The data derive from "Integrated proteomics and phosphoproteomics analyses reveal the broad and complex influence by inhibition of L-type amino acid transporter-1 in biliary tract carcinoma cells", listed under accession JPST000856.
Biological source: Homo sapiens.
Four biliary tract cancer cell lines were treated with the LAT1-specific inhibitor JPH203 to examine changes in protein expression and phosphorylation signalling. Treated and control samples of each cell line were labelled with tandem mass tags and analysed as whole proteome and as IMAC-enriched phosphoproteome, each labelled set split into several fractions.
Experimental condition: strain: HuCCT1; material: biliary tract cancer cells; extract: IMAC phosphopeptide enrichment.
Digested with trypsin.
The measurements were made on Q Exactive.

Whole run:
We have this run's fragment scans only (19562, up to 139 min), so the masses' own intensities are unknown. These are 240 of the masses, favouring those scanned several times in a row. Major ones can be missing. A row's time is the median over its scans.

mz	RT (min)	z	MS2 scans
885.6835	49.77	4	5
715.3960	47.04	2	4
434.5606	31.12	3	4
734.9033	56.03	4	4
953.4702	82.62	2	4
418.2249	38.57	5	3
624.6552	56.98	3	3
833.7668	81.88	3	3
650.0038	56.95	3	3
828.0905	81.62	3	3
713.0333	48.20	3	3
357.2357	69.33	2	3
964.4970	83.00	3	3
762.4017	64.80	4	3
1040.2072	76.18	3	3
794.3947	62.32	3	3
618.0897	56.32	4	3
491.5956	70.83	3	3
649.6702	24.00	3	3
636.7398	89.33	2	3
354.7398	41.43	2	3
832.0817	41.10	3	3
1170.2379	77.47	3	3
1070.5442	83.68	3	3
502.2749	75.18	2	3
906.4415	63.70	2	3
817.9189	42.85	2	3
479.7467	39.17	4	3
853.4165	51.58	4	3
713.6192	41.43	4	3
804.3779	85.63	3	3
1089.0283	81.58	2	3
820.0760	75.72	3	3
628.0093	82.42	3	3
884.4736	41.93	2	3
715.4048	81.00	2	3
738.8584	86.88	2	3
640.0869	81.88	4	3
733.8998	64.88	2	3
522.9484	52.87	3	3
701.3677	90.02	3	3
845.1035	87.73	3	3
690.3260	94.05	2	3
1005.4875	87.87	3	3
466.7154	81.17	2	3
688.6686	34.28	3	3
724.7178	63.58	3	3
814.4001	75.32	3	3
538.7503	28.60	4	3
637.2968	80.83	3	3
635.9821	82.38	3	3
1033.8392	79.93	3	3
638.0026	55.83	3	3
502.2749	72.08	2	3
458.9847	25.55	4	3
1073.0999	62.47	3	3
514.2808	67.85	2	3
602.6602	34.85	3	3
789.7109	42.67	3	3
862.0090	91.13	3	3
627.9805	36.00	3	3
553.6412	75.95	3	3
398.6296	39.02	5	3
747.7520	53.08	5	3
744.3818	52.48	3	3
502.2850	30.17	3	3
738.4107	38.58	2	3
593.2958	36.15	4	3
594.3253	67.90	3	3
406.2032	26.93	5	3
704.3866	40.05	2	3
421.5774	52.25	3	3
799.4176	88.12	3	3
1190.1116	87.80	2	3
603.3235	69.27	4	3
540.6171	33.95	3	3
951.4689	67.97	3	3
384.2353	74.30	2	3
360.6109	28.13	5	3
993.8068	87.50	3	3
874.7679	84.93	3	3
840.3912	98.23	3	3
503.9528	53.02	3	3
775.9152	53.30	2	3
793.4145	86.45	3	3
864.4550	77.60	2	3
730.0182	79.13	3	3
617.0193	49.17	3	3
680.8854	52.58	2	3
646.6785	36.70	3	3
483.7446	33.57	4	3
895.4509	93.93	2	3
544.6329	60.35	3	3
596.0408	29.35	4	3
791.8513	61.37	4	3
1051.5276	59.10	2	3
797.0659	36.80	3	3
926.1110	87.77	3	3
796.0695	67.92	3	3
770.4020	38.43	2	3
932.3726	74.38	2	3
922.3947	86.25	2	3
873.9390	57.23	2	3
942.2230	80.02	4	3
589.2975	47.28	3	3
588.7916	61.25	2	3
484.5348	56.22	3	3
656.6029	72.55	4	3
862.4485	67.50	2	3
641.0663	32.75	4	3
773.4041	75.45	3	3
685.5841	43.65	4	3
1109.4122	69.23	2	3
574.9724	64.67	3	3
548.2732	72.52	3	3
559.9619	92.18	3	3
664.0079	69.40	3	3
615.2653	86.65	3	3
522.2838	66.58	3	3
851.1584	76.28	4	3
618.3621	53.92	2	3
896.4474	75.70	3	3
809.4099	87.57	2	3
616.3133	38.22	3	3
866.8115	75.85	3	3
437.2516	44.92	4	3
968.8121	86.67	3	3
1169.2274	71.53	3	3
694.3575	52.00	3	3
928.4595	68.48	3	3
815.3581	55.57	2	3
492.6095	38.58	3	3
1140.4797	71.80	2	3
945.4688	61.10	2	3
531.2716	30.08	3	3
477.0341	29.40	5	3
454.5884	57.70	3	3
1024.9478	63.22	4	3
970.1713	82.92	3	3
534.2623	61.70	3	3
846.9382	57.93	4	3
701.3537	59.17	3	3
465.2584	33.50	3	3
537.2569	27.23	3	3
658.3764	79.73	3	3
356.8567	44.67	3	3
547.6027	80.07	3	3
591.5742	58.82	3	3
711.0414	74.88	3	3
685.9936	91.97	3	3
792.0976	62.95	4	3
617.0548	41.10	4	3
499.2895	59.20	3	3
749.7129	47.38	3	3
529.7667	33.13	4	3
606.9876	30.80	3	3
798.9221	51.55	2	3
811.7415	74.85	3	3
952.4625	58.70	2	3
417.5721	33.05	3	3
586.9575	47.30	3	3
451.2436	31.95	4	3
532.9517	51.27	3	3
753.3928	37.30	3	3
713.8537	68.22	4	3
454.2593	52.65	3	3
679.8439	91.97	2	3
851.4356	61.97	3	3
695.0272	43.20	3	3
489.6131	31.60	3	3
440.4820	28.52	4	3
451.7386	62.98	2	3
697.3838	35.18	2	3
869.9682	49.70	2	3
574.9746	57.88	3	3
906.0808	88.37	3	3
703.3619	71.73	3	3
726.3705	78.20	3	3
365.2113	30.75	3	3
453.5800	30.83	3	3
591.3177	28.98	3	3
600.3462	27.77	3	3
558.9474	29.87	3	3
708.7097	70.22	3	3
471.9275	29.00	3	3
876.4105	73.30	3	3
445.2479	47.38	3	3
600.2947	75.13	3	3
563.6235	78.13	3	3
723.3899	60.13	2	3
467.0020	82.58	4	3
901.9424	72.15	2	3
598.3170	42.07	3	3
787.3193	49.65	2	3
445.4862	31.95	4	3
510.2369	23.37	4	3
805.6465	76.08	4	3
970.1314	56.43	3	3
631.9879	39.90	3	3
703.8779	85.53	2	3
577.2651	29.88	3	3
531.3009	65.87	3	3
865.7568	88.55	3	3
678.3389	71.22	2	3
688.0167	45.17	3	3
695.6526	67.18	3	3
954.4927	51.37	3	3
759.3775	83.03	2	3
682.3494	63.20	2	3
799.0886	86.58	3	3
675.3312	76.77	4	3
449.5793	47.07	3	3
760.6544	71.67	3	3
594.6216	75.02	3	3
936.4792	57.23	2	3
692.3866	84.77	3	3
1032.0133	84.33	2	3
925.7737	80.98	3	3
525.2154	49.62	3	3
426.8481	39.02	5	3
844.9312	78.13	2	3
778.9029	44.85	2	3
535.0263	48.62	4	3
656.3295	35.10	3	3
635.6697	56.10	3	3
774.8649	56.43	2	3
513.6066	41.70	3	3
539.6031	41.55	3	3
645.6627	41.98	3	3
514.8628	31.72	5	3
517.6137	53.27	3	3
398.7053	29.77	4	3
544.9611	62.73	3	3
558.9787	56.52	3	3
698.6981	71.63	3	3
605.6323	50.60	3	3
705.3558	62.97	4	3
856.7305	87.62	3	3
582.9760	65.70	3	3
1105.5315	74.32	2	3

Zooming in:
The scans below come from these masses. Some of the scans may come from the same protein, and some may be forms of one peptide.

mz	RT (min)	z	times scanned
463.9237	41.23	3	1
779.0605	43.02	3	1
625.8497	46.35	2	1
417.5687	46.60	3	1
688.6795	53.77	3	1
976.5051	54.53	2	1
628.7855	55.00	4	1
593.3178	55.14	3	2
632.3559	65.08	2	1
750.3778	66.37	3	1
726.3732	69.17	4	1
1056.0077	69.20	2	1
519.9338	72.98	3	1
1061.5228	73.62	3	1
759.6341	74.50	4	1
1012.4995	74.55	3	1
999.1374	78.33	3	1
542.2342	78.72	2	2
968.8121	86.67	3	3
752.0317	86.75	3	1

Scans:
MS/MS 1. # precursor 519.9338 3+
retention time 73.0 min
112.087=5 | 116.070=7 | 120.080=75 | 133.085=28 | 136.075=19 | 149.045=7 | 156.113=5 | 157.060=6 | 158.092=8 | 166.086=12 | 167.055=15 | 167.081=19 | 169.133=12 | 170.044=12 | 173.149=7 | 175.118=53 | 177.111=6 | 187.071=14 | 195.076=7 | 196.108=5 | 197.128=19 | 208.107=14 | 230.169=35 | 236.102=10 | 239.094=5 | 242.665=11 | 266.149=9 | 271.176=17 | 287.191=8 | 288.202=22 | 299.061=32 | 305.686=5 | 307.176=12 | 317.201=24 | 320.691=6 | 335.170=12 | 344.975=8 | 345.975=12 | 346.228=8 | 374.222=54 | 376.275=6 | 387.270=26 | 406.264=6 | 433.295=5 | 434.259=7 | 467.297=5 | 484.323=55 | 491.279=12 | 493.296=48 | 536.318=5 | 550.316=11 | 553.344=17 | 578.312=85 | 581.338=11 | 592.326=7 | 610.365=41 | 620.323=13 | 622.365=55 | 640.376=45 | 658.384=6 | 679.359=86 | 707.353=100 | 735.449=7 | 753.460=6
Likeliest peptide: (+229.16)-SGFGEISS(+79.97)PVIR
Certainty: probable, 95%
From: Nuclear pore complex protein Nup107 (NUP107, P57740)
Fragment assignments: y1 at 175.118, y2 at 288.202, y3 at 387.270, y4 at 484.323, y4^2+ at 242.665, b1 at 317.201, b2 at 374.222, b4 at 578.312, b5 at 707.353, y1-NH3 at 158.092, y2-NH3 at 271.176, y4-NH3 at 467.297, y5-H3PO4 at 553.344, y6-H3PO4 at 640.376, y6-H3PO4^2+ at 320.691, y7-H3PO4 at 753.460, a2 at 346.228, a3 at 493.296, a4 at 550.316, a5 at 679.359, internal PV-CO at 169.133, internal GE at 187.071, internal PV at 197.128, immonium R-NH3 at 112.087, immonium F at 120.080, intact tag at 230.169

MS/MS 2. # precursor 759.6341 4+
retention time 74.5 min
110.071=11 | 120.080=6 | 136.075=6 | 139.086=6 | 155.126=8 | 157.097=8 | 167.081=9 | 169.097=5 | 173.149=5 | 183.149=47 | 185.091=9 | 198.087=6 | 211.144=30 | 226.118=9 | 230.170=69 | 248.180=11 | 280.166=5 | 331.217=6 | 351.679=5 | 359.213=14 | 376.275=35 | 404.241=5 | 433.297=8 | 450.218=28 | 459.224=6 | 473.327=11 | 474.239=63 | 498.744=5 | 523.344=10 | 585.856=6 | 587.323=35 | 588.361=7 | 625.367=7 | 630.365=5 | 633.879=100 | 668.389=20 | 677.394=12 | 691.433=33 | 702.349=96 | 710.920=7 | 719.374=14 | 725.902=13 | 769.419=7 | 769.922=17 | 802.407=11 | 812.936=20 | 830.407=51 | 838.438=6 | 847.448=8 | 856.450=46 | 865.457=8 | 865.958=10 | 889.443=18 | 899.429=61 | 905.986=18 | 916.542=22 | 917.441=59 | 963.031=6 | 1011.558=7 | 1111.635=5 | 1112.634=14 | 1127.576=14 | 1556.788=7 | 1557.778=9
Likeliest peptide: (+229.16)-EDLDQSPLVSSSDS(+79.97)PPRPQPAFK(+229.16)
Certainty: secure, 98%
From: Reticulon-4 (RTN4, Q9NQC3)
Fragment assignments: y1 at 376.275, y2 at 523.344, y4 at 691.433, y6 at 916.542, y9^2+ at 633.879, b1 at 359.213, b2 at 474.239, b3 at 587.323, b4 at 702.349, b5 at 830.407, b6 at 917.441, b8 at 1127.576, y9-NH3^2+ at 625.367, y10-H3PO4^2+ at 668.389, y11-H3PO4^2+ at 725.902, y12-H3PO4^2+ at 769.419, y13-H3PO4^2+ at 812.936, y14-H3PO4^2+ at 856.450, y15-H3PO4^2+ at 905.986, b6-H2O at 899.429, a1 at 331.217, a6 at 889.443, internal SP-CO at 157.097, internal SP-H2O at 167.081, internal PA at 169.097, internal PL-CO at 183.149, internal SP at 185.091, internal PL at 211.144, internal PQ at 226.118, immonium F at 120.080, intact tag at 230.170

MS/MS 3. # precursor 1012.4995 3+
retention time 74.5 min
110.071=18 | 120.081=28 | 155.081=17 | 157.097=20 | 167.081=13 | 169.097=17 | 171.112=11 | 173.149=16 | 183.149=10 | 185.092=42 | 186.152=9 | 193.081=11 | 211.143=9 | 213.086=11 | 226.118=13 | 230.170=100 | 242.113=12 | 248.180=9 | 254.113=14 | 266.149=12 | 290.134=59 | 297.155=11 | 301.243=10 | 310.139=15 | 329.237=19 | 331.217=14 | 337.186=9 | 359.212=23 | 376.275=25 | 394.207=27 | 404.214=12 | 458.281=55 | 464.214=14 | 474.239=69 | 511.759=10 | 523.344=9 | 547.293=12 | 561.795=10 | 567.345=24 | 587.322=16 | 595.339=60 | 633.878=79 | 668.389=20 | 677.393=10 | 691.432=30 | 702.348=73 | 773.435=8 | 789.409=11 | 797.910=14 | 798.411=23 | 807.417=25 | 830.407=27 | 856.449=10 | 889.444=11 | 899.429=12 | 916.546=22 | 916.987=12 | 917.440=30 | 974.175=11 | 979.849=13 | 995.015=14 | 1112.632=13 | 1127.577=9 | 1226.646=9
Same neutral mass as scan 2, at another charge and at about the same time. Shared peaks include that scan's b5, b6, b8, y1, y2, y4, y6 and y9^2+.
Likeliest peptide: (+229.16)-EDLDQSPLVSSSDS(+79.97)PPRPQPAFK(+229.16)
Certainty: uncertain, 60%
Alternative assignments: (+229.16)-EDLDQSPLVSS(+79.97)SDSPPRPQPAFK(+229.16), outside chance, 15%; (+229.16)-EDLDQSPLVSSS(+79.97)DSPPRPQPAFK(+229.16), outside chance, 10%; (+229.16)-EDLDQSPLVS(+79.97)SSDSPPRPQPAFK(+229.16), outside chance, 10%
The site of the modification is ambiguous.
From: Reticulon-4 (RTN4, Q9NQC3)
Fragment assignments, taking the likeliest candidate: y1 at 376.275, y2 at 523.344, y4 at 691.432, y6 at 916.546, y9^2+ at 633.878, b1 at 359.212, b2 at 474.239, b3 at 587.322, b4 at 702.348, b5 at 830.407, b6 at 917.440, b8 at 1127.577, b9 at 1226.646, y10-H3PO4^2+ at 668.389, y14-H3PO4^2+ at 856.449, b6-H2O at 899.429, a1 at 331.217, a6 at 889.444, prec-H3PO4^3+ at 979.849, internal QPA at 297.155, internal PQPA at 394.207, immonium F at 120.081, intact tag at 230.170

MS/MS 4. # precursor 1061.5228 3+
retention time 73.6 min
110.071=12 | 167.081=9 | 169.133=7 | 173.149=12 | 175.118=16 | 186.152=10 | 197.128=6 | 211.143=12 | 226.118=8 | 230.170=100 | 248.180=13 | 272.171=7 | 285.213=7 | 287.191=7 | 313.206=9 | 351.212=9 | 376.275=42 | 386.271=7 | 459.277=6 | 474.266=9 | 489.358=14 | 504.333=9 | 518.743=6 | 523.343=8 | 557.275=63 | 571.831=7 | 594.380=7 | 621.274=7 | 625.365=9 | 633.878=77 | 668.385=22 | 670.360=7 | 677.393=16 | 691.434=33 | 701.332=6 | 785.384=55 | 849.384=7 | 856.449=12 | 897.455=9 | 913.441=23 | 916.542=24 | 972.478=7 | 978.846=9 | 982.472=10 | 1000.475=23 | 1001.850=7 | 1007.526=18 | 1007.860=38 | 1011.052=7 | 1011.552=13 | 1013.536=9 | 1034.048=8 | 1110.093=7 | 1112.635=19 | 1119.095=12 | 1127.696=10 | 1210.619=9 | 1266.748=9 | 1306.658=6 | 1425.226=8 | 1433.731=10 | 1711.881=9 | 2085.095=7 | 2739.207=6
Compared with scan 2, the neutral mass is about 147.04 Da heavier. The peaks in common include that scan's y1, y2, y4, y6 and y9^2+. Shifted by that mass: that scan's b2 to 621.274 (b3 here), b4 to 849.384 (b5 here).
Likeliest peptide: (+229.16)-M(+15.99)EDLDQSPLVSSSDS(+79.97)PPRPQPAFK(+229.16)
Certainty: uncertain, 60%
Alternative assignments: (+229.16)-M(+15.99)EDLDQSPLVSS(+79.97)SDSPPRPQPAFK(+229.16), outside chance, 10%; (+229.16)-M(+15.99)EDLDQSPLVS(+79.97)SSDSPPRPQPAFK(+229.16), outside chance, 10%; (+229.16)-M(+15.99)EDLDQSPLVSSS(+79.97)DSPPRPQPAFK(+229.16), outside chance, 10%
The site of the modification is ambiguous.
From: Reticulon-4 (RTN4, Q9NQC3)
Fragment assignments, taking the likeliest candidate: y1 at 376.275, y2 at 523.343, y3 at 594.380, y4 at 691.434, y6 at 916.542, y9 at 1266.748, y9^2+ at 633.878, b3 at 621.274, b5 at 849.384, y9-NH3^2+ at 625.365, y10-H3PO4^2+ at 668.385, y14-H3PO4 at 1711.881, y14-H3PO4^2+ at 856.449, y17-H3PO4^2+ at 1011.052, b3-CH4SO at 557.275, b4-CH4SO at 670.360, b5-CH4SO at 785.384, b6-CH4SO at 913.441, b7-CH4SO at 1000.475, b9-CH4SO at 1210.619, internal PPR at 351.212, intact tag at 230.170, y17-H3PO4^2+ isotope at 1011.552

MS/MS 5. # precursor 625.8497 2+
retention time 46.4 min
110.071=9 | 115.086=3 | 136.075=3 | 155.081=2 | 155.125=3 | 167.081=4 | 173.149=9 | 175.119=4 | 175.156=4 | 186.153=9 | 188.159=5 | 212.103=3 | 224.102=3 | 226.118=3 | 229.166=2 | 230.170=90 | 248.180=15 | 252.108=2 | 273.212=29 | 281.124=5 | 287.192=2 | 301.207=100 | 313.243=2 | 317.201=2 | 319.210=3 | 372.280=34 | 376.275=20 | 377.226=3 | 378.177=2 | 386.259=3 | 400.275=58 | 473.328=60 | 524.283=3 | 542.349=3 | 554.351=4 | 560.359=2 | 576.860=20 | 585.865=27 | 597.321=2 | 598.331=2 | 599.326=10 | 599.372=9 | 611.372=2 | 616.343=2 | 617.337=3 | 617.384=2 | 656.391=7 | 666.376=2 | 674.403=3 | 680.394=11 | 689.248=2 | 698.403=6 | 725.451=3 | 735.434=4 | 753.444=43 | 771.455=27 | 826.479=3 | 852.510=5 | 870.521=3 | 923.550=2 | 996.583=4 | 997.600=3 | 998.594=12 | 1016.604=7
Likeliest peptide: (+229.16)-AVPGGS(+79.97)PK(+229.16)
Certainty: secure, 99%
From: Rho guanine nucleotide exchange factor 26 (ARHGEF26, Q96DR7)
Fragment assignments: y1 at 376.275, y2 at 473.328, b1 at 301.207, b2 at 400.275, b4 at 554.351, b5 at 611.372, y3-H3PO4 at 542.349, y4-H3PO4 at 599.372, y5-H3PO4 at 656.391, y6-H3PO4 at 753.444, y6-H3PO4^2+ at 377.226, y7-H3PO4 at 852.510, b6-H3PO4 at 680.394, a1 at 273.212, a2 at 372.280, prec-H3PO4^2+ at 576.860, prec-NH3^2+ at 617.337, internal PG at 155.081, internal PGG at 212.103, intact tag at 230.170

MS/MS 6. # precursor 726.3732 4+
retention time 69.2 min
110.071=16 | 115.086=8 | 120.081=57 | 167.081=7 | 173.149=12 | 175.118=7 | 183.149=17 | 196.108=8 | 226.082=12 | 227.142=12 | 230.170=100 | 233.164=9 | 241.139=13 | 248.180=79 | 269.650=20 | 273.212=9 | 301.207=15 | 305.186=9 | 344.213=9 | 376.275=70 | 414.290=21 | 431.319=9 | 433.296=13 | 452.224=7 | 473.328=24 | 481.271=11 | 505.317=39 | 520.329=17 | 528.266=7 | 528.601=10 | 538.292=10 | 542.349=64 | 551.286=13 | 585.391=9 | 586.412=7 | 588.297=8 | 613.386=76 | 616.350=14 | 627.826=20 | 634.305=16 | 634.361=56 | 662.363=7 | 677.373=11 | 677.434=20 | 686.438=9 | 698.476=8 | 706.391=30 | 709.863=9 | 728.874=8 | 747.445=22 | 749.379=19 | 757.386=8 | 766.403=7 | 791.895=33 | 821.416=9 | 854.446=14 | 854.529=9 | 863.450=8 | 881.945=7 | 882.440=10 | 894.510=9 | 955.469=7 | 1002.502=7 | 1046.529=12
Likeliest peptide: (+229.16)-ALQALQNEPIPERS(+79.97)PQN(+0.98)GESGK(+229.16)
Certainty: probable, 90%
From: Double-stranded RNA-binding protein Staufen homolog 2 (STAU2, Q9NUL3)
Fragment assignments: y1 at 376.275, y2 at 433.296, y3 at 520.329, y5 at 706.391, y6 at 821.416, y8 at 1046.529, b1 at 301.207, b2 at 414.290, b3 at 542.349, b4 at 613.386, b6 at 854.529, y12-H3PO4^2+ at 749.379, y14-H3PO4^2+ at 854.446, a1 at 273.212, a4 at 585.391, intact tag at 230.170

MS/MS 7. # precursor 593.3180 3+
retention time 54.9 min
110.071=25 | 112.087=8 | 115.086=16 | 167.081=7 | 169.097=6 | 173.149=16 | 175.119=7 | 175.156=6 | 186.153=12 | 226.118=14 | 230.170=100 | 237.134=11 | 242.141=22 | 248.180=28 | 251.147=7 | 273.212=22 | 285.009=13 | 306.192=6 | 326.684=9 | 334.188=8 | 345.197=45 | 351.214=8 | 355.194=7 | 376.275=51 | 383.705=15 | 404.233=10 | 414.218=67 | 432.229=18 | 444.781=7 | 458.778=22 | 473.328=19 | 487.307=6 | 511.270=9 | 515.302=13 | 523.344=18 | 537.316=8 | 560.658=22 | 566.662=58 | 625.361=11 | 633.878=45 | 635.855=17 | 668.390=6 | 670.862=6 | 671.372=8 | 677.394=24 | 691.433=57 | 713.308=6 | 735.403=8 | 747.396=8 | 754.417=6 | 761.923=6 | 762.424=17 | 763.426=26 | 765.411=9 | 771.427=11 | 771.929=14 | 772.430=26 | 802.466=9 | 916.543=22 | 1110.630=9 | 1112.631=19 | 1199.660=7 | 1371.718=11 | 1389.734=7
Compared with scan 2, this peptide measures about 1257.58 Da lighter. The peaks in common include that scan's y1, y2, y4, y6 and y9^2+.
Likeliest peptide: (+229.16)-DS(+79.97)PPRPQPAFK(+229.16)
Certainty: secure, 99%
From: Reticulon-4 (RTN4, Q9NQC3)
Fragment assignments: y1 at 376.275, y2 at 523.344, y4 at 691.433, y6 at 916.543, y6^2+ at 458.778, y9^2+ at 633.878, b1 at 345.197, y5-NH3 at 802.466, y9-NH3^2+ at 625.361, y10-H3PO4^2+ at 668.390, b2-H3PO4 at 414.218, b3-H3PO4 at 511.270, prec-H3PO4^3+ at 560.658, internal PPR at 351.214, immonium R-NH3 at 112.087, intact tag at 230.170

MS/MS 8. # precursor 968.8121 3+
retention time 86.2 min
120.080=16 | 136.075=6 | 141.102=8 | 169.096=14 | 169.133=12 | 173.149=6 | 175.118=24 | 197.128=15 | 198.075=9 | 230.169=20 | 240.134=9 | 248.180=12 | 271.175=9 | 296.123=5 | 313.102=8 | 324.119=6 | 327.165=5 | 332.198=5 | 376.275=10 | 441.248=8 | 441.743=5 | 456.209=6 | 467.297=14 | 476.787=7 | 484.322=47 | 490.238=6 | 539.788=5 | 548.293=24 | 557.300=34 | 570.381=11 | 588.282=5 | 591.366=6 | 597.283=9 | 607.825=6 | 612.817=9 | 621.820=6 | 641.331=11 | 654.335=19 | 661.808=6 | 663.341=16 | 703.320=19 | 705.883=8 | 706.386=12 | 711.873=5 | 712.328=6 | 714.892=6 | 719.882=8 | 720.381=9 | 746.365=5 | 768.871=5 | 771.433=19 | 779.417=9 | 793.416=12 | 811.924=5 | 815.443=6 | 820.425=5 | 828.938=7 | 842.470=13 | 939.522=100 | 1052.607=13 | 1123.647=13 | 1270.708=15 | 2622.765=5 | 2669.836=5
Likeliest peptide: (+229.16)-RRGSS(+79.97)GS(+79.97)VDETLFALPAASEPVIR
Certainty: uncertain, 40%
Alternative assignments: (+229.16)-RRGS(+79.97)SGS(+79.97)VDETLFALPAASEPVIR, outside chance, 30%; (+229.16)-RRGS(+79.97)S(+79.97)GSVDETLFALPAASEPVIR, outside chance, 20%
The site of the modification is ambiguous.
From: Reticulon-4 (RTN4, Q9NQC3)
Fragment assignments, taking the likeliest candidate: y1 at 175.118, y4 at 484.322, y7 at 771.433, y8 at 842.470, y9 at 939.522, y10 at 1052.607, y11 at 1123.647, y12 at 1270.708, y2-NH3 at 271.175, y4-NH3 at 467.297, b7-H3PO4^2+ at 490.238, b9-H3PO4^2+ at 597.283, b10-H3PO4^2+ at 661.808, b11-H3PO4^2+ at 712.328, b12-H3PO4^2+ at 768.871, internal PA-CO at 141.102, internal PA at 169.096, internal PV-CO at 169.133, internal PV at 197.128, internal PAA at 240.134, internal PAAS at 327.165, internal LFA at 332.198, internal PAASE at 456.209, immonium F at 120.080, intact tag at 230.169

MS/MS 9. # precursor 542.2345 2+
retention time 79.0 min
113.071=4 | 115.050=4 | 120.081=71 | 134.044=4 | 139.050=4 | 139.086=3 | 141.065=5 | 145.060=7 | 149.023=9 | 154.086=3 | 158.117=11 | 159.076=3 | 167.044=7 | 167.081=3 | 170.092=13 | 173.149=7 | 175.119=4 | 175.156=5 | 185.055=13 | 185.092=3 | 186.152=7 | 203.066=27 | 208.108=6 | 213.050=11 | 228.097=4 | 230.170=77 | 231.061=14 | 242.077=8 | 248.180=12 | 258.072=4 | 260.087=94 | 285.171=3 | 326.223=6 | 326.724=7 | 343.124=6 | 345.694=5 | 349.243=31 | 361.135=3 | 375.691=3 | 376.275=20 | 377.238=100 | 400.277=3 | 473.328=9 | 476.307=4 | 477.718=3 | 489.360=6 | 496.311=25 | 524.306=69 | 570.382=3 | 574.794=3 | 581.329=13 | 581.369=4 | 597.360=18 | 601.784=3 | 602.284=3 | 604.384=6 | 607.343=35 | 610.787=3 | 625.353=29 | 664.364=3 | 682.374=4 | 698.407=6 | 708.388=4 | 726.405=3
Likeliest peptide: (+229.16)-FFTTGS(+79.97)D
Certainty: secure, 99%
From: Eukaryotic translation initiation factor 3 subunit C-like protein (EIF3CL, B5ME19) (or a close relative)
Fragment assignments: y1 at 134.044, b1 at 377.238, b2 at 524.306, b3 at 625.353, b4 at 726.405, y2-H3PO4 at 203.066, y3-H3PO4 at 260.087, y4-H3PO4 at 361.135, b3-H2O at 607.343, b4-H2O at 708.388, a1 at 349.243, a2 at 496.311, a3 at 597.360, a4 at 698.407, internal TG-H2O at 141.065, internal TG at 159.076, immonium F at 120.081, intact tag at 230.170

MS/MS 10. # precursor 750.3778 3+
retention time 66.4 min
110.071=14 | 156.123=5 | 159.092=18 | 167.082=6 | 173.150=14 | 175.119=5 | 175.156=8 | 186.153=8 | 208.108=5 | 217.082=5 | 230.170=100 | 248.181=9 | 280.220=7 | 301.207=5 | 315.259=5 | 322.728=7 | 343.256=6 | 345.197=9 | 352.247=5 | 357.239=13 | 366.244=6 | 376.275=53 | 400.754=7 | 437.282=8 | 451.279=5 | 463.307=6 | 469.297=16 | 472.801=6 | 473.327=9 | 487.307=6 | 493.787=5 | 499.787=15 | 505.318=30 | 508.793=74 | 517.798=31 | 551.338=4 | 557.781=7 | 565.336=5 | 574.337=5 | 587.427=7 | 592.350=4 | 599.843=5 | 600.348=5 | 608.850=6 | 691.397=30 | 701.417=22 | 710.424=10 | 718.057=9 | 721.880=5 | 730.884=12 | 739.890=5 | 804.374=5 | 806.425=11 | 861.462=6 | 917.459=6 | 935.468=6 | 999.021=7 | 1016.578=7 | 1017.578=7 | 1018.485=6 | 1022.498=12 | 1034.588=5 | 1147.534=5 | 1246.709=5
Likeliest peptide: (+229.16)-K(+229.16)GS(+79.97)STDISEDWEK(+229.16)
Certainty: uncertain, 60%
Alternative assignments: (+229.16)-K(+229.16)GSS(+79.97)TDISEDWEK(+229.16), outside chance, 25%
The site of the modification is ambiguous.
From: BSD domain-containing protein 1 (BSDC1, Q9NW68)
Fragment assignments, taking the likeliest candidate: y1 at 376.275, y2 at 505.318, y3 at 691.397, y4 at 806.425, y5 at 935.468, y6 at 1022.498, b1 at 587.427, b2^2+ at 322.728, b6^2+ at 557.781, y2-H2O at 487.307, y5-H2O at 917.459, b3-H3PO4^2+ at 357.239, b4-H3PO4^2+ at 400.754, b5-H3PO4^2+ at 451.279, b6-H3PO4 at 1016.578, b6-H3PO4^2+ at 508.793, b7-H3PO4^2+ at 565.336, b8-H3PO4^2+ at 608.850, b10-H3PO4^2+ at 730.884, internal TD at 217.082, immonium W at 159.092, intact tag at 230.170, b6-H3PO4 isotope at 1017.578

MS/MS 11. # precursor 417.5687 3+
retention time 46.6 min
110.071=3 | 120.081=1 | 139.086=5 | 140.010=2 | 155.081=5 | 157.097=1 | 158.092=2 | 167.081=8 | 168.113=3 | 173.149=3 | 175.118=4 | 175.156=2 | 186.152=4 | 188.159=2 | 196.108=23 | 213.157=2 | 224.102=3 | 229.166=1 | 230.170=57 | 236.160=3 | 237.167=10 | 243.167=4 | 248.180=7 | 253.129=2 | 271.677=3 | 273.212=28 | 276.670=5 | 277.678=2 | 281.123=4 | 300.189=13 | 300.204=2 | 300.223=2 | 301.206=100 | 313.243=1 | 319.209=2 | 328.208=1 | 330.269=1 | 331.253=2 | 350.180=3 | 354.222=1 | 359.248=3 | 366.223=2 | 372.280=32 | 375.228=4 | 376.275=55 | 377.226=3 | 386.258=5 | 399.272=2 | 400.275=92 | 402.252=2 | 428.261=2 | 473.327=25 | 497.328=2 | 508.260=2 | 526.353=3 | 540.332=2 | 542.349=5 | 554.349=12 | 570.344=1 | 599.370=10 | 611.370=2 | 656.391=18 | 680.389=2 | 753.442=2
Same neutral mass as scan 5, in a different charge state and at about the same time. Shared peaks include scan 5's b1, b2, b4, b5, y1 and y2.
Likeliest peptide: (+229.16)-AVPGGS(+79.97)PK(+229.16)
Certainty: secure, 99%
From: Rho guanine nucleotide exchange factor 26 (ARHGEF26, Q96DR7)
Fragment assignments: y1 at 376.275, y2 at 473.327, y2^2+ at 237.167, b1 at 301.206, b2 at 400.275, b3 at 497.328, b4 at 554.349, b5 at 611.370, y1-NH3 at 359.248, y3-H3PO4 at 542.349, y3-H3PO4^2+ at 271.677, y4-H3PO4 at 599.370, y4-H3PO4^2+ at 300.189, y5-H3PO4 at 656.391, y6-H3PO4 at 753.442, y6-H3PO4^2+ at 377.226, b6-H3PO4 at 680.389, a1 at 273.212, a2 at 372.280, a4 at 526.353, internal PG at 155.081, intact tag at 230.170

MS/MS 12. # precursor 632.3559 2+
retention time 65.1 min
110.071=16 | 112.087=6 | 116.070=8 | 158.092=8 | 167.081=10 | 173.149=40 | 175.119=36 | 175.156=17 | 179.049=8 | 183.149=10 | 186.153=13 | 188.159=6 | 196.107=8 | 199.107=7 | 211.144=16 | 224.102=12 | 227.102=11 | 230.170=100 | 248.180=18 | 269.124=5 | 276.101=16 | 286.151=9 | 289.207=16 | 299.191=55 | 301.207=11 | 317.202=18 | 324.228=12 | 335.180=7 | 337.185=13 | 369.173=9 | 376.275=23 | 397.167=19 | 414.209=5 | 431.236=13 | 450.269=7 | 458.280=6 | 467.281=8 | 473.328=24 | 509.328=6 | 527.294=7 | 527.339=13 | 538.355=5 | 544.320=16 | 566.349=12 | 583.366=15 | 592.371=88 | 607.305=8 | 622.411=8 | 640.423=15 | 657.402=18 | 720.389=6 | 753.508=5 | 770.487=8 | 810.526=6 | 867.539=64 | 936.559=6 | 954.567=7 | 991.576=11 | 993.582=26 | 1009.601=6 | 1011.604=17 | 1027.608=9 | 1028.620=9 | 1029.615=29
Likeliest peptide: (+229.16)-S(+79.97)PLLLGAQR
Certainty: secure, 99%
From: Rho guanine nucleotide exchange factor 26 (ARHGEF26, Q96DR7)
Fragment assignments: y1 at 175.119, y4 at 431.236, y5 at 544.320, y6 at 657.402, y7 at 770.487, y8 at 867.539, b1 at 397.167, b3 at 607.305, b4 at 720.389, y1-NH3 at 158.092, y2-NH3 at 286.151, y4-NH3 at 414.209, y5-NH3 at 527.294, b3-H3PO4 at 509.328, b4-H3PO4 at 622.411, a1 at 369.173, prec-H3PO4^2+ at 583.366, internal PLL at 324.228, immonium R-NH3 at 112.087, intact tag at 230.170

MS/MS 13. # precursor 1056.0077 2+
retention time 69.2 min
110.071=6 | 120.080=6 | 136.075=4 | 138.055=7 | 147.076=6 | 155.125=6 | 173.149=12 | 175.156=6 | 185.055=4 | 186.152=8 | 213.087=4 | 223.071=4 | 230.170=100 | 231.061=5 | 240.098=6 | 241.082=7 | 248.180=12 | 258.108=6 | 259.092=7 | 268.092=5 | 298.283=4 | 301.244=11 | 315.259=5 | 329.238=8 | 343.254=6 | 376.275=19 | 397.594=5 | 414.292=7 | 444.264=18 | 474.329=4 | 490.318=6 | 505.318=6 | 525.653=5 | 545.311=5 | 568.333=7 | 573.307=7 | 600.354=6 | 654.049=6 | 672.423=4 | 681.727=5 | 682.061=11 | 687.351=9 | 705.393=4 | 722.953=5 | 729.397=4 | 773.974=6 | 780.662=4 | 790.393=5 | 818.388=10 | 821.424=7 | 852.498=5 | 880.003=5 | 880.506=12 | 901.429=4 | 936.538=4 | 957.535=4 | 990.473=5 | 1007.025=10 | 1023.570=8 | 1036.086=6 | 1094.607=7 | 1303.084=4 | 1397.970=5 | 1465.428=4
Likeliest peptide: (+229.16)-VDENMTASTYS(+79.97)LNK(+229.16)
Certainty: probable, 90%
Alternative assignments: (+229.16)-VDENMTAST(+79.97)YSLNK(+229.16), outside chance, 10%
The site of the modification is ambiguous.
From: Protein TANC2 (TANC2, Q9HCD6)
Fragment assignments, taking the likeliest candidate: y1 at 376.275, y2 at 490.318, b1 at 329.238, b2 at 444.264, b3 at 573.307, b4 at 687.351, b5 at 818.388, b7 at 990.473, y4-H3PO4 at 672.423, y6-H3PO4 at 936.538, y7-H3PO4 at 1023.570, y8-H3PO4 at 1094.607, b6-H2O at 901.429, a1 at 301.244, a3 at 545.311, a5 at 790.393, prec-H3PO4^2+ at 1007.025, immonium Y at 136.075, intact tag at 230.170

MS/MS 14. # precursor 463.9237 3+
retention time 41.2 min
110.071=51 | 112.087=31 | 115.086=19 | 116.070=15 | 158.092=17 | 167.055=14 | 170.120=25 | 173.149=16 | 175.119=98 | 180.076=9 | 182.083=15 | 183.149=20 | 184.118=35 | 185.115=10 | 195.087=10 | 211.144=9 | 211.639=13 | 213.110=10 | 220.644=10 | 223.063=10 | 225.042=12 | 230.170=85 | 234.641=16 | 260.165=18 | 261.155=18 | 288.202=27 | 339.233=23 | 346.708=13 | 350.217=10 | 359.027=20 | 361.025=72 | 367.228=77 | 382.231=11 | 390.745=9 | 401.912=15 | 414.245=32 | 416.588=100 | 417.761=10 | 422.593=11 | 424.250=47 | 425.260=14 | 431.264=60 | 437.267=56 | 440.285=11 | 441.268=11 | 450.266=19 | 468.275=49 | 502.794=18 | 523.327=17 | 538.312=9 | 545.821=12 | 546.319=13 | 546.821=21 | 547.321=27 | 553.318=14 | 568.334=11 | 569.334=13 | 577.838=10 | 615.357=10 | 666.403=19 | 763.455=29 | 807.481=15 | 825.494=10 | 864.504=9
Likeliest peptide: (+229.16)-HTPLRTS(+79.97)LR
Certainty: favoured, 80%
Alternative assignments: (+229.16)-HTPLRT(+79.97)SLR, outside chance, 20%
The site of the modification is ambiguous.
From: Protein TANC2 (TANC2, Q9HCD6)
Fragment assignments, taking the likeliest candidate: y1 at 175.119, y2 at 288.202, b1 at 367.228, b1^2+ at 184.118, b2 at 468.275, b2^2+ at 234.641, b5^2+ at 417.761, y1-NH3 at 158.092, b2-H2O at 450.266, b3-H2O at 547.321, b7-H3PO4^2+ at 502.794, a1 at 339.233, a2 at 440.285, prec-H3PO4^3+ at 431.264, immonium H at 110.071, immonium R-NH3 at 112.087, intact tag at 230.170

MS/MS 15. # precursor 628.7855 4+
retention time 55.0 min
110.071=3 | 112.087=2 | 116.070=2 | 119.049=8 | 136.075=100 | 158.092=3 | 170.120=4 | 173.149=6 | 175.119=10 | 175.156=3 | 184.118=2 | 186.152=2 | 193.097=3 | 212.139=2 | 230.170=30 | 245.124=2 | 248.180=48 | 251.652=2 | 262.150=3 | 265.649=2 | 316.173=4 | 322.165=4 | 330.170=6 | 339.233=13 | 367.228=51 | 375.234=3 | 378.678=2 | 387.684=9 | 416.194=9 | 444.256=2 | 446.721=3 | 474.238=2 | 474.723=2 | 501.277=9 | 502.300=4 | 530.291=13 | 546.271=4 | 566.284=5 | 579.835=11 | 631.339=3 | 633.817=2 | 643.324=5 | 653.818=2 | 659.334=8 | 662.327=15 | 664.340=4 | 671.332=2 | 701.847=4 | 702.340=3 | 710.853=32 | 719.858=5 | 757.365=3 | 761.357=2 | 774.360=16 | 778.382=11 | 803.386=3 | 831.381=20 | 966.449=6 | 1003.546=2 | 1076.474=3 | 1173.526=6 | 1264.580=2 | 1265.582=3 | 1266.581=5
Likeliest peptide: (+229.16)-HYLDLSHATIEM(+15.99)Y(+79.97)TS(+79.97)IGR
Certainty: outside chance, 15%
Alternative assignments: (+229.16)-HYLDLSHATIEM(+15.99)Y(+79.97)T(+79.97)SIGR, outside chance, 10%; (+229.16)-HYLDLSHATIEM(+15.99)YT(+79.97)S(+79.97)IGR, outside chance, 5%; (+229.16)-HYLDLS(+79.97)HATIEM(+15.99)Y(+79.97)TSIGR, outside chance, 5%
The site of the modification is ambiguous.
From: Trafficking protein particle complex subunit 10 (TRAPPC10, P48553), if the peptide is right
Fragment assignments, taking the likeliest candidate: y1 at 175.119, b1 at 367.228, b1^2+ at 184.118, b2 at 530.291, b2^2+ at 265.649, y1-NH3 at 158.092, a1 at 339.233, a2 at 502.300, immonium H at 110.071, immonium R-NH3 at 112.087, immonium Y at 136.075, intact tag at 230.170

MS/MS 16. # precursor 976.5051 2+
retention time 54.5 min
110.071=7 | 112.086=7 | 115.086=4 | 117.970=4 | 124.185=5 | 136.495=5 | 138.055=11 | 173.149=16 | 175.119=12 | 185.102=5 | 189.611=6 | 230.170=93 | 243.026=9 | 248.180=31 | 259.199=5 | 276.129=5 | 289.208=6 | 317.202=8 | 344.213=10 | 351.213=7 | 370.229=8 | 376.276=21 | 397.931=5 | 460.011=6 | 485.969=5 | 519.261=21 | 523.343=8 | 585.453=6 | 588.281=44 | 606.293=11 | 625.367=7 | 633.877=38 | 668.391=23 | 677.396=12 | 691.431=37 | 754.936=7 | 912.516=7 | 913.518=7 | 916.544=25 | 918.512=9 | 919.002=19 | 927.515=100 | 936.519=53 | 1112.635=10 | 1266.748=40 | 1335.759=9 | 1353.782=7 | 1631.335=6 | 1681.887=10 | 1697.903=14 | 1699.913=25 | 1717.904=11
Relative to scan 7, the neutral mass is about 174.06 Da heavier. The peaks in common include that scan's y1, y2, y4, y6 and y9^2+. Moved by the same mass: that scan's b1 to 519.261 (b3 here).
Likeliest peptide: (+229.16)-SSDS(+79.97)PPRPQPAFK(+229.16)
Certainty: secure, 99%
From: Reticulon-4 (RTN4, Q9NQC3)
Fragment assignments: y1 at 376.276, y2 at 523.343, y4 at 691.431, y6 at 916.544, y9 at 1266.748, y9^2+ at 633.877, b1 at 317.202, b3 at 519.261, y9-NH3^2+ at 625.367, y10-H3PO4^2+ at 668.391, b4-H3PO4 at 588.281, a1 at 289.208, prec-H3PO4^2+ at 927.515, internal PPR at 351.213, immonium R-NH3 at 112.086, intact tag at 230.170

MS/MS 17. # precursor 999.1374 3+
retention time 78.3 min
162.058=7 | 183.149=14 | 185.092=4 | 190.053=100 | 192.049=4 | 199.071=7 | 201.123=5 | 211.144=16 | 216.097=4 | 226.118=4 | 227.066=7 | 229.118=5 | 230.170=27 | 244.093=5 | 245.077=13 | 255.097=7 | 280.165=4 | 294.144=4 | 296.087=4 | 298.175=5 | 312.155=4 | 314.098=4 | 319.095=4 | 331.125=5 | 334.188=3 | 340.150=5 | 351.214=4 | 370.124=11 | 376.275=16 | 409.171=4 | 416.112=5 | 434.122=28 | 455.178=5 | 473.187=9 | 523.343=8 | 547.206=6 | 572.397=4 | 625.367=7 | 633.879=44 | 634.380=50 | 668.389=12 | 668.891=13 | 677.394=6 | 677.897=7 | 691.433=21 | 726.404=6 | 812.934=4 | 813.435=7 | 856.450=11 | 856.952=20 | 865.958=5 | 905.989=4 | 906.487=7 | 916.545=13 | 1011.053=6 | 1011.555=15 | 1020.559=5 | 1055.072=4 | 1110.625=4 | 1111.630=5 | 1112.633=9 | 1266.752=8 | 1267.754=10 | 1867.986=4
Against scan 2, the neutral mass is about 40.12 Da lighter. The peaks in common include scan 2's y1, y2, y4, y6 and y9^2+. Shifted by that mass: that scan's b1 to 319.095 (b2 here), b2 to 434.122 (b3 here), b3 to 547.206 (b4 here).
Likeliest peptide: (+42.01)-M(+15.99)EDLDQSPLVSSSDS(+79.97)PPRPQPAFK(+229.16)
Certainty: uncertain, 50%
Alternative assignments: (+42.01)-M(+15.99)EDLDQSPLVSS(+79.97)SDSPPRPQPAFK(+229.16), outside chance, 25%; (+42.01)-M(+15.99)EDLDQSPLVSSS(+79.97)DSPPRPQPAFK(+229.16), outside chance, 20%
The site of the modification is ambiguous.
From: Reticulon-4 (RTN4, Q9NQC3)
Fragment assignments, taking the likeliest candidate: y1 at 376.275, y2 at 523.343, y4 at 691.433, y6 at 916.545, y9 at 1266.752, y9^2+ at 633.879, b1 at 190.053, b2 at 319.095, b3 at 434.122, b4 at 547.206, y9-NH3^2+ at 625.367, y10-H3PO4^2+ at 668.389, y13-H3PO4^2+ at 812.934, y14-H3PO4^2+ at 856.450, y15-H3PO4^2+ at 905.989, y17-H3PO4^2+ at 1011.053, b2-CH4SO at 255.097, b3-CH4SO at 370.124, b3-H2O at 416.112, a1 at 162.058, internal PL-CO at 183.149, internal SP at 185.092, internal DL-CO at 201.123, internal PL at 211.144, internal QS at 216.097, internal PQ at 226.118, internal ED-H2O at 227.066, internal DL at 229.118, internal DQ at 244.093, internal ED at 245.077, internal SPL-H2O at 280.165, internal SPL at 298.175, internal DQS at 331.125, internal PPR at 351.214, internal EDLD at 473.187, intact tag at 230.170, y9^2+ isotope at 634.380, y10-H3PO4^2+ isotope at 668.891, y13-H3PO4^2+ isotope at 813.435, y14-H3PO4^2+ isotope at 856.952, y15-H3PO4^2+ isotope at 906.487, y17-H3PO4^2+ isotope at 1011.555, y9 isotope at 1267.754

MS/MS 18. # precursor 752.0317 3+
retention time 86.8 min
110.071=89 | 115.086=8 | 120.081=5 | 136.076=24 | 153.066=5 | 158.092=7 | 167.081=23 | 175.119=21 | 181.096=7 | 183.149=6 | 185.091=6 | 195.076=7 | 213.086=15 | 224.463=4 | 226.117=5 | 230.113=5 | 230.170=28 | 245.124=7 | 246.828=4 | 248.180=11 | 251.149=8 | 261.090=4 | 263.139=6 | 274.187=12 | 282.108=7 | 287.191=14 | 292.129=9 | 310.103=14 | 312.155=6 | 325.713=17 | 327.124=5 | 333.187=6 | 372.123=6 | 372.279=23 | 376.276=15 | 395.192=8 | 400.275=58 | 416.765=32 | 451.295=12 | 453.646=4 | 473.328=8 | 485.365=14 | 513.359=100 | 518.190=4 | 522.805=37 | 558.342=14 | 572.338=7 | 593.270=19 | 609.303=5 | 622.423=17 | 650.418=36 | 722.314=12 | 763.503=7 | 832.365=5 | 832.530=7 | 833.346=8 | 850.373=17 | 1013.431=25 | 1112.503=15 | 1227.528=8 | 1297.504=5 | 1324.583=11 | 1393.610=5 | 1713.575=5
Likeliest peptide: (+229.16)-GILHLS(+79.97)PDVYQEMEASR
Certainty: secure, 99%
From: Double-stranded RNA-binding protein Staufen homolog 2 (STAU2, Q9NUL3)
Fragment assignments: y1 at 175.119, y3 at 333.187, y5 at 593.270, y6 at 722.314, y7 at 850.373, y8 at 1013.431, y9 at 1112.503, y10 at 1227.528, y11 at 1324.583, b1 at 287.191, b2 at 400.275, b3 at 513.359, b4 at 650.418, b4^2+ at 325.713, b5 at 763.503, y1-NH3 at 158.092, y2-NH3 at 245.124, y7-H2O at 832.365, y7-NH3 at 833.346, y12-H3PO4 at 1393.610, b6-H3PO4 at 832.530, b6-H3PO4^2+ at 416.765, b8-H3PO4^2+ at 522.805, b9-H3PO4^2+ at 572.338, a2 at 372.279, a3 at 485.365, a4 at 622.423, internal PD-CO at 185.091, internal PD at 213.086, internal LH at 251.149, internal EM at 261.090, internal VY at 263.139, internal YQ at 292.129, internal PDV at 312.155, internal QEME at 518.190, immonium H at 110.071, immonium Y at 136.076, intact tag at 230.170

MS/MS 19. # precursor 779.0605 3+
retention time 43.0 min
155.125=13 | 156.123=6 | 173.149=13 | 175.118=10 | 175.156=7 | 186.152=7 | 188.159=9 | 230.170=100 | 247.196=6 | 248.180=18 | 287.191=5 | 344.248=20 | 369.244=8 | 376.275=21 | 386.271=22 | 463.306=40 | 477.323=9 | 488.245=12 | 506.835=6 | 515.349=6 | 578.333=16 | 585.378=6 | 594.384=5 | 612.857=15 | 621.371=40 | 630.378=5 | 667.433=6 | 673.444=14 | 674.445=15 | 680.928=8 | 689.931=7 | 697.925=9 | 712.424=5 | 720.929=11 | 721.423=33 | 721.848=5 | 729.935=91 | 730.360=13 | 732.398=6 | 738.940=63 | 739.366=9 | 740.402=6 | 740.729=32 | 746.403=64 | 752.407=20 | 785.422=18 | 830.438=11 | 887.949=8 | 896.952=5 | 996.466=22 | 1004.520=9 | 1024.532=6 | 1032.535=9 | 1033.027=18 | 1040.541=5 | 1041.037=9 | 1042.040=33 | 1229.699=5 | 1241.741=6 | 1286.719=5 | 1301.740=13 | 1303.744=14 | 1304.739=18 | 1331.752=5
Likeliest peptide: not identified

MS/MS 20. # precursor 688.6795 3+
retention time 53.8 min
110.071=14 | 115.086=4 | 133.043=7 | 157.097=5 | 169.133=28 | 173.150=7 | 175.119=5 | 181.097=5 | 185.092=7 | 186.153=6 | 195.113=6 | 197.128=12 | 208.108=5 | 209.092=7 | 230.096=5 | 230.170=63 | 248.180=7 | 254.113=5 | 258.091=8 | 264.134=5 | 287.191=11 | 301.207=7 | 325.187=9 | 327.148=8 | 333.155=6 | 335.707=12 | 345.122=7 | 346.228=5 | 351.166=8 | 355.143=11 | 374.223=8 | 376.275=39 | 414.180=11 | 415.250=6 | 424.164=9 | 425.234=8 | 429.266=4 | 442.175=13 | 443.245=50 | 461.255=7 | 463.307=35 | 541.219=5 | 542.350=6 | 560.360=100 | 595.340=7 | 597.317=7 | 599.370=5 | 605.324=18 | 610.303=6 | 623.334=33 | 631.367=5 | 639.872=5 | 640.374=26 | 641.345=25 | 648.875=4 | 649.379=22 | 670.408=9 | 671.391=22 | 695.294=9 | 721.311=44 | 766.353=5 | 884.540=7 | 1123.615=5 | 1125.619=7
Likeliest peptide: (+229.16)-GSS(+79.97)PTPPC(+57.02)SPVQPSK(+229.16)
Certainty: favoured, 75%
Alternative assignments: (+229.16)-GSSPT(+79.97)PPC(+57.02)SPVQPSK(+229.16), outside chance, 20%
The site of the modification is ambiguous.
From: Double-stranded RNA-binding protein Staufen homolog 2 (STAU2, Q9NUL3)
Fragment assignments, taking the likeliest candidate: y1 at 376.275, y2 at 463.307, y3 at 560.360, y6 at 884.540, b1 at 287.191, b2 at 374.223, b3 at 541.219, y3-H2O at 542.350, y4-H2O at 670.408, y4-NH3 at 671.391, y4-H2O^2+ at 335.707, b3-H3PO4 at 443.245, b5-H3PO4 at 641.345, b5-H2O at 721.311, a2 at 346.228, internal SP-CO at 157.097, internal PV-CO at 169.133, internal SP at 185.092, internal PP at 195.113, internal PV at 197.128, internal PC(+57.02)-CO at 230.096, internal PC(+57.02) at 258.091, internal PVQ at 325.187, internal PC(+57.02)S at 345.122, internal PPC(+57.02) at 355.143, internal PPC(+57.02)S at 442.175, immonium C(cam) at 133.043, intact tag at 230.170

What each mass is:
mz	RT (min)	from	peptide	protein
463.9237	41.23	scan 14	(+229.16)-HTPLRTS(+79.97)LR (site uncertain)	TANC2
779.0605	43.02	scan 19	no label	-
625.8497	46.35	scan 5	(+229.16)-AVPGGS(+79.97)PK(+229.16)	ARHGEF26
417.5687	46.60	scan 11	(+229.16)-AVPGGS(+79.97)PK(+229.16)	ARHGEF26
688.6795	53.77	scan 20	(+229.16)-GSS(+79.97)PTPPC(+57.02)SPVQPSK(+229.16) (site uncertain)	STAU2
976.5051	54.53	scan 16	(+229.16)-SSDS(+79.97)PPRPQPAFK(+229.16)	RTN4
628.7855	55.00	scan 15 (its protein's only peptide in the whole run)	(+229.16)-HYLDLSHATIEM(+15.99)Y(+79.97)TS(+79.97)IGR (only a guess)	TRAPPC10, if the peptide is right (rests on one peptide)
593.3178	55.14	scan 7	(+229.16)-DS(+79.97)PPRPQPAFK(+229.16)	RTN4
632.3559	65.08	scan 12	(+229.16)-S(+79.97)PLLLGAQR	ARHGEF26
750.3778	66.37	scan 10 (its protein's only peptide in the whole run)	(+229.16)-K(+229.16)GS(+79.97)STDISEDWEK(+229.16) (site uncertain)	BSDC1 (rests on one peptide)
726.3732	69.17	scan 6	(+229.16)-ALQALQNEPIPERS(+79.97)PQN(+0.98)GESGK(+229.16)	STAU2
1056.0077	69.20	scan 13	(+229.16)-VDENMTASTYS(+79.97)LNK(+229.16) (site uncertain)	TANC2
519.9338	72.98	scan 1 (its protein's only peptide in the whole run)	(+229.16)-SGFGEISS(+79.97)PVIR	NUP107 (rests on one peptide)
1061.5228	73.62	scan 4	(+229.16)-M(+15.99)EDLDQSPLVSSSDS(+79.97)PPRPQPAFK(+229.16) (site uncertain)	RTN4
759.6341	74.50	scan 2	(+229.16)-EDLDQSPLVSSSDS(+79.97)PPRPQPAFK(+229.16)	RTN4
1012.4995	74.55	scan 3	(+229.16)-EDLDQSPLVSSSDS(+79.97)PPRPQPAFK(+229.16) (site uncertain)	RTN4
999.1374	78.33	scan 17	(+42.01)-M(+15.99)EDLDQSPLVSSSDS(+79.97)PPRPQPAFK(+229.16) (site uncertain)	RTN4
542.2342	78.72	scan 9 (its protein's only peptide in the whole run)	(+229.16)-FFTTGS(+79.97)D	EIF3CL (or a close relative) (rests on one peptide)
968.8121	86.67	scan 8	(+229.16)-RRGSS(+79.97)GS(+79.97)VDETLFALPAASEPVIR (site uncertain)	RTN4
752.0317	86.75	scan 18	(+229.16)-GILHLS(+79.97)PDVYQEMEASR	STAU2

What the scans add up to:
- Scans 2, 3, 4, 7, 8, 16 and 17: 5 peptides of Reticulon-4 (RTN4, Q9NQC3). These scans cover residues 1-24 and 178-201 of its 1192 residues.
- Scans 5, 11 and 12: 2 peptides of Rho guanine nucleotide exchange factor 26 (ARHGEF26, Q96DR7). These scans cover residues 80-88 and 119-126 of its 871 residues.
- Scans 6, 18 and 20: 3 peptides of Double-stranded RNA-binding protein Staufen homolog 2 (STAU2, Q9NUL3). These scans cover residues 175-196, 411-427 and 484-498 of its 570 residues.
- Scans 13 and 14: 2 peptides of Protein TANC2 (TANC2, Q9HCD6). These scans cover residues 228-241 and 288-296 of its 1990 residues.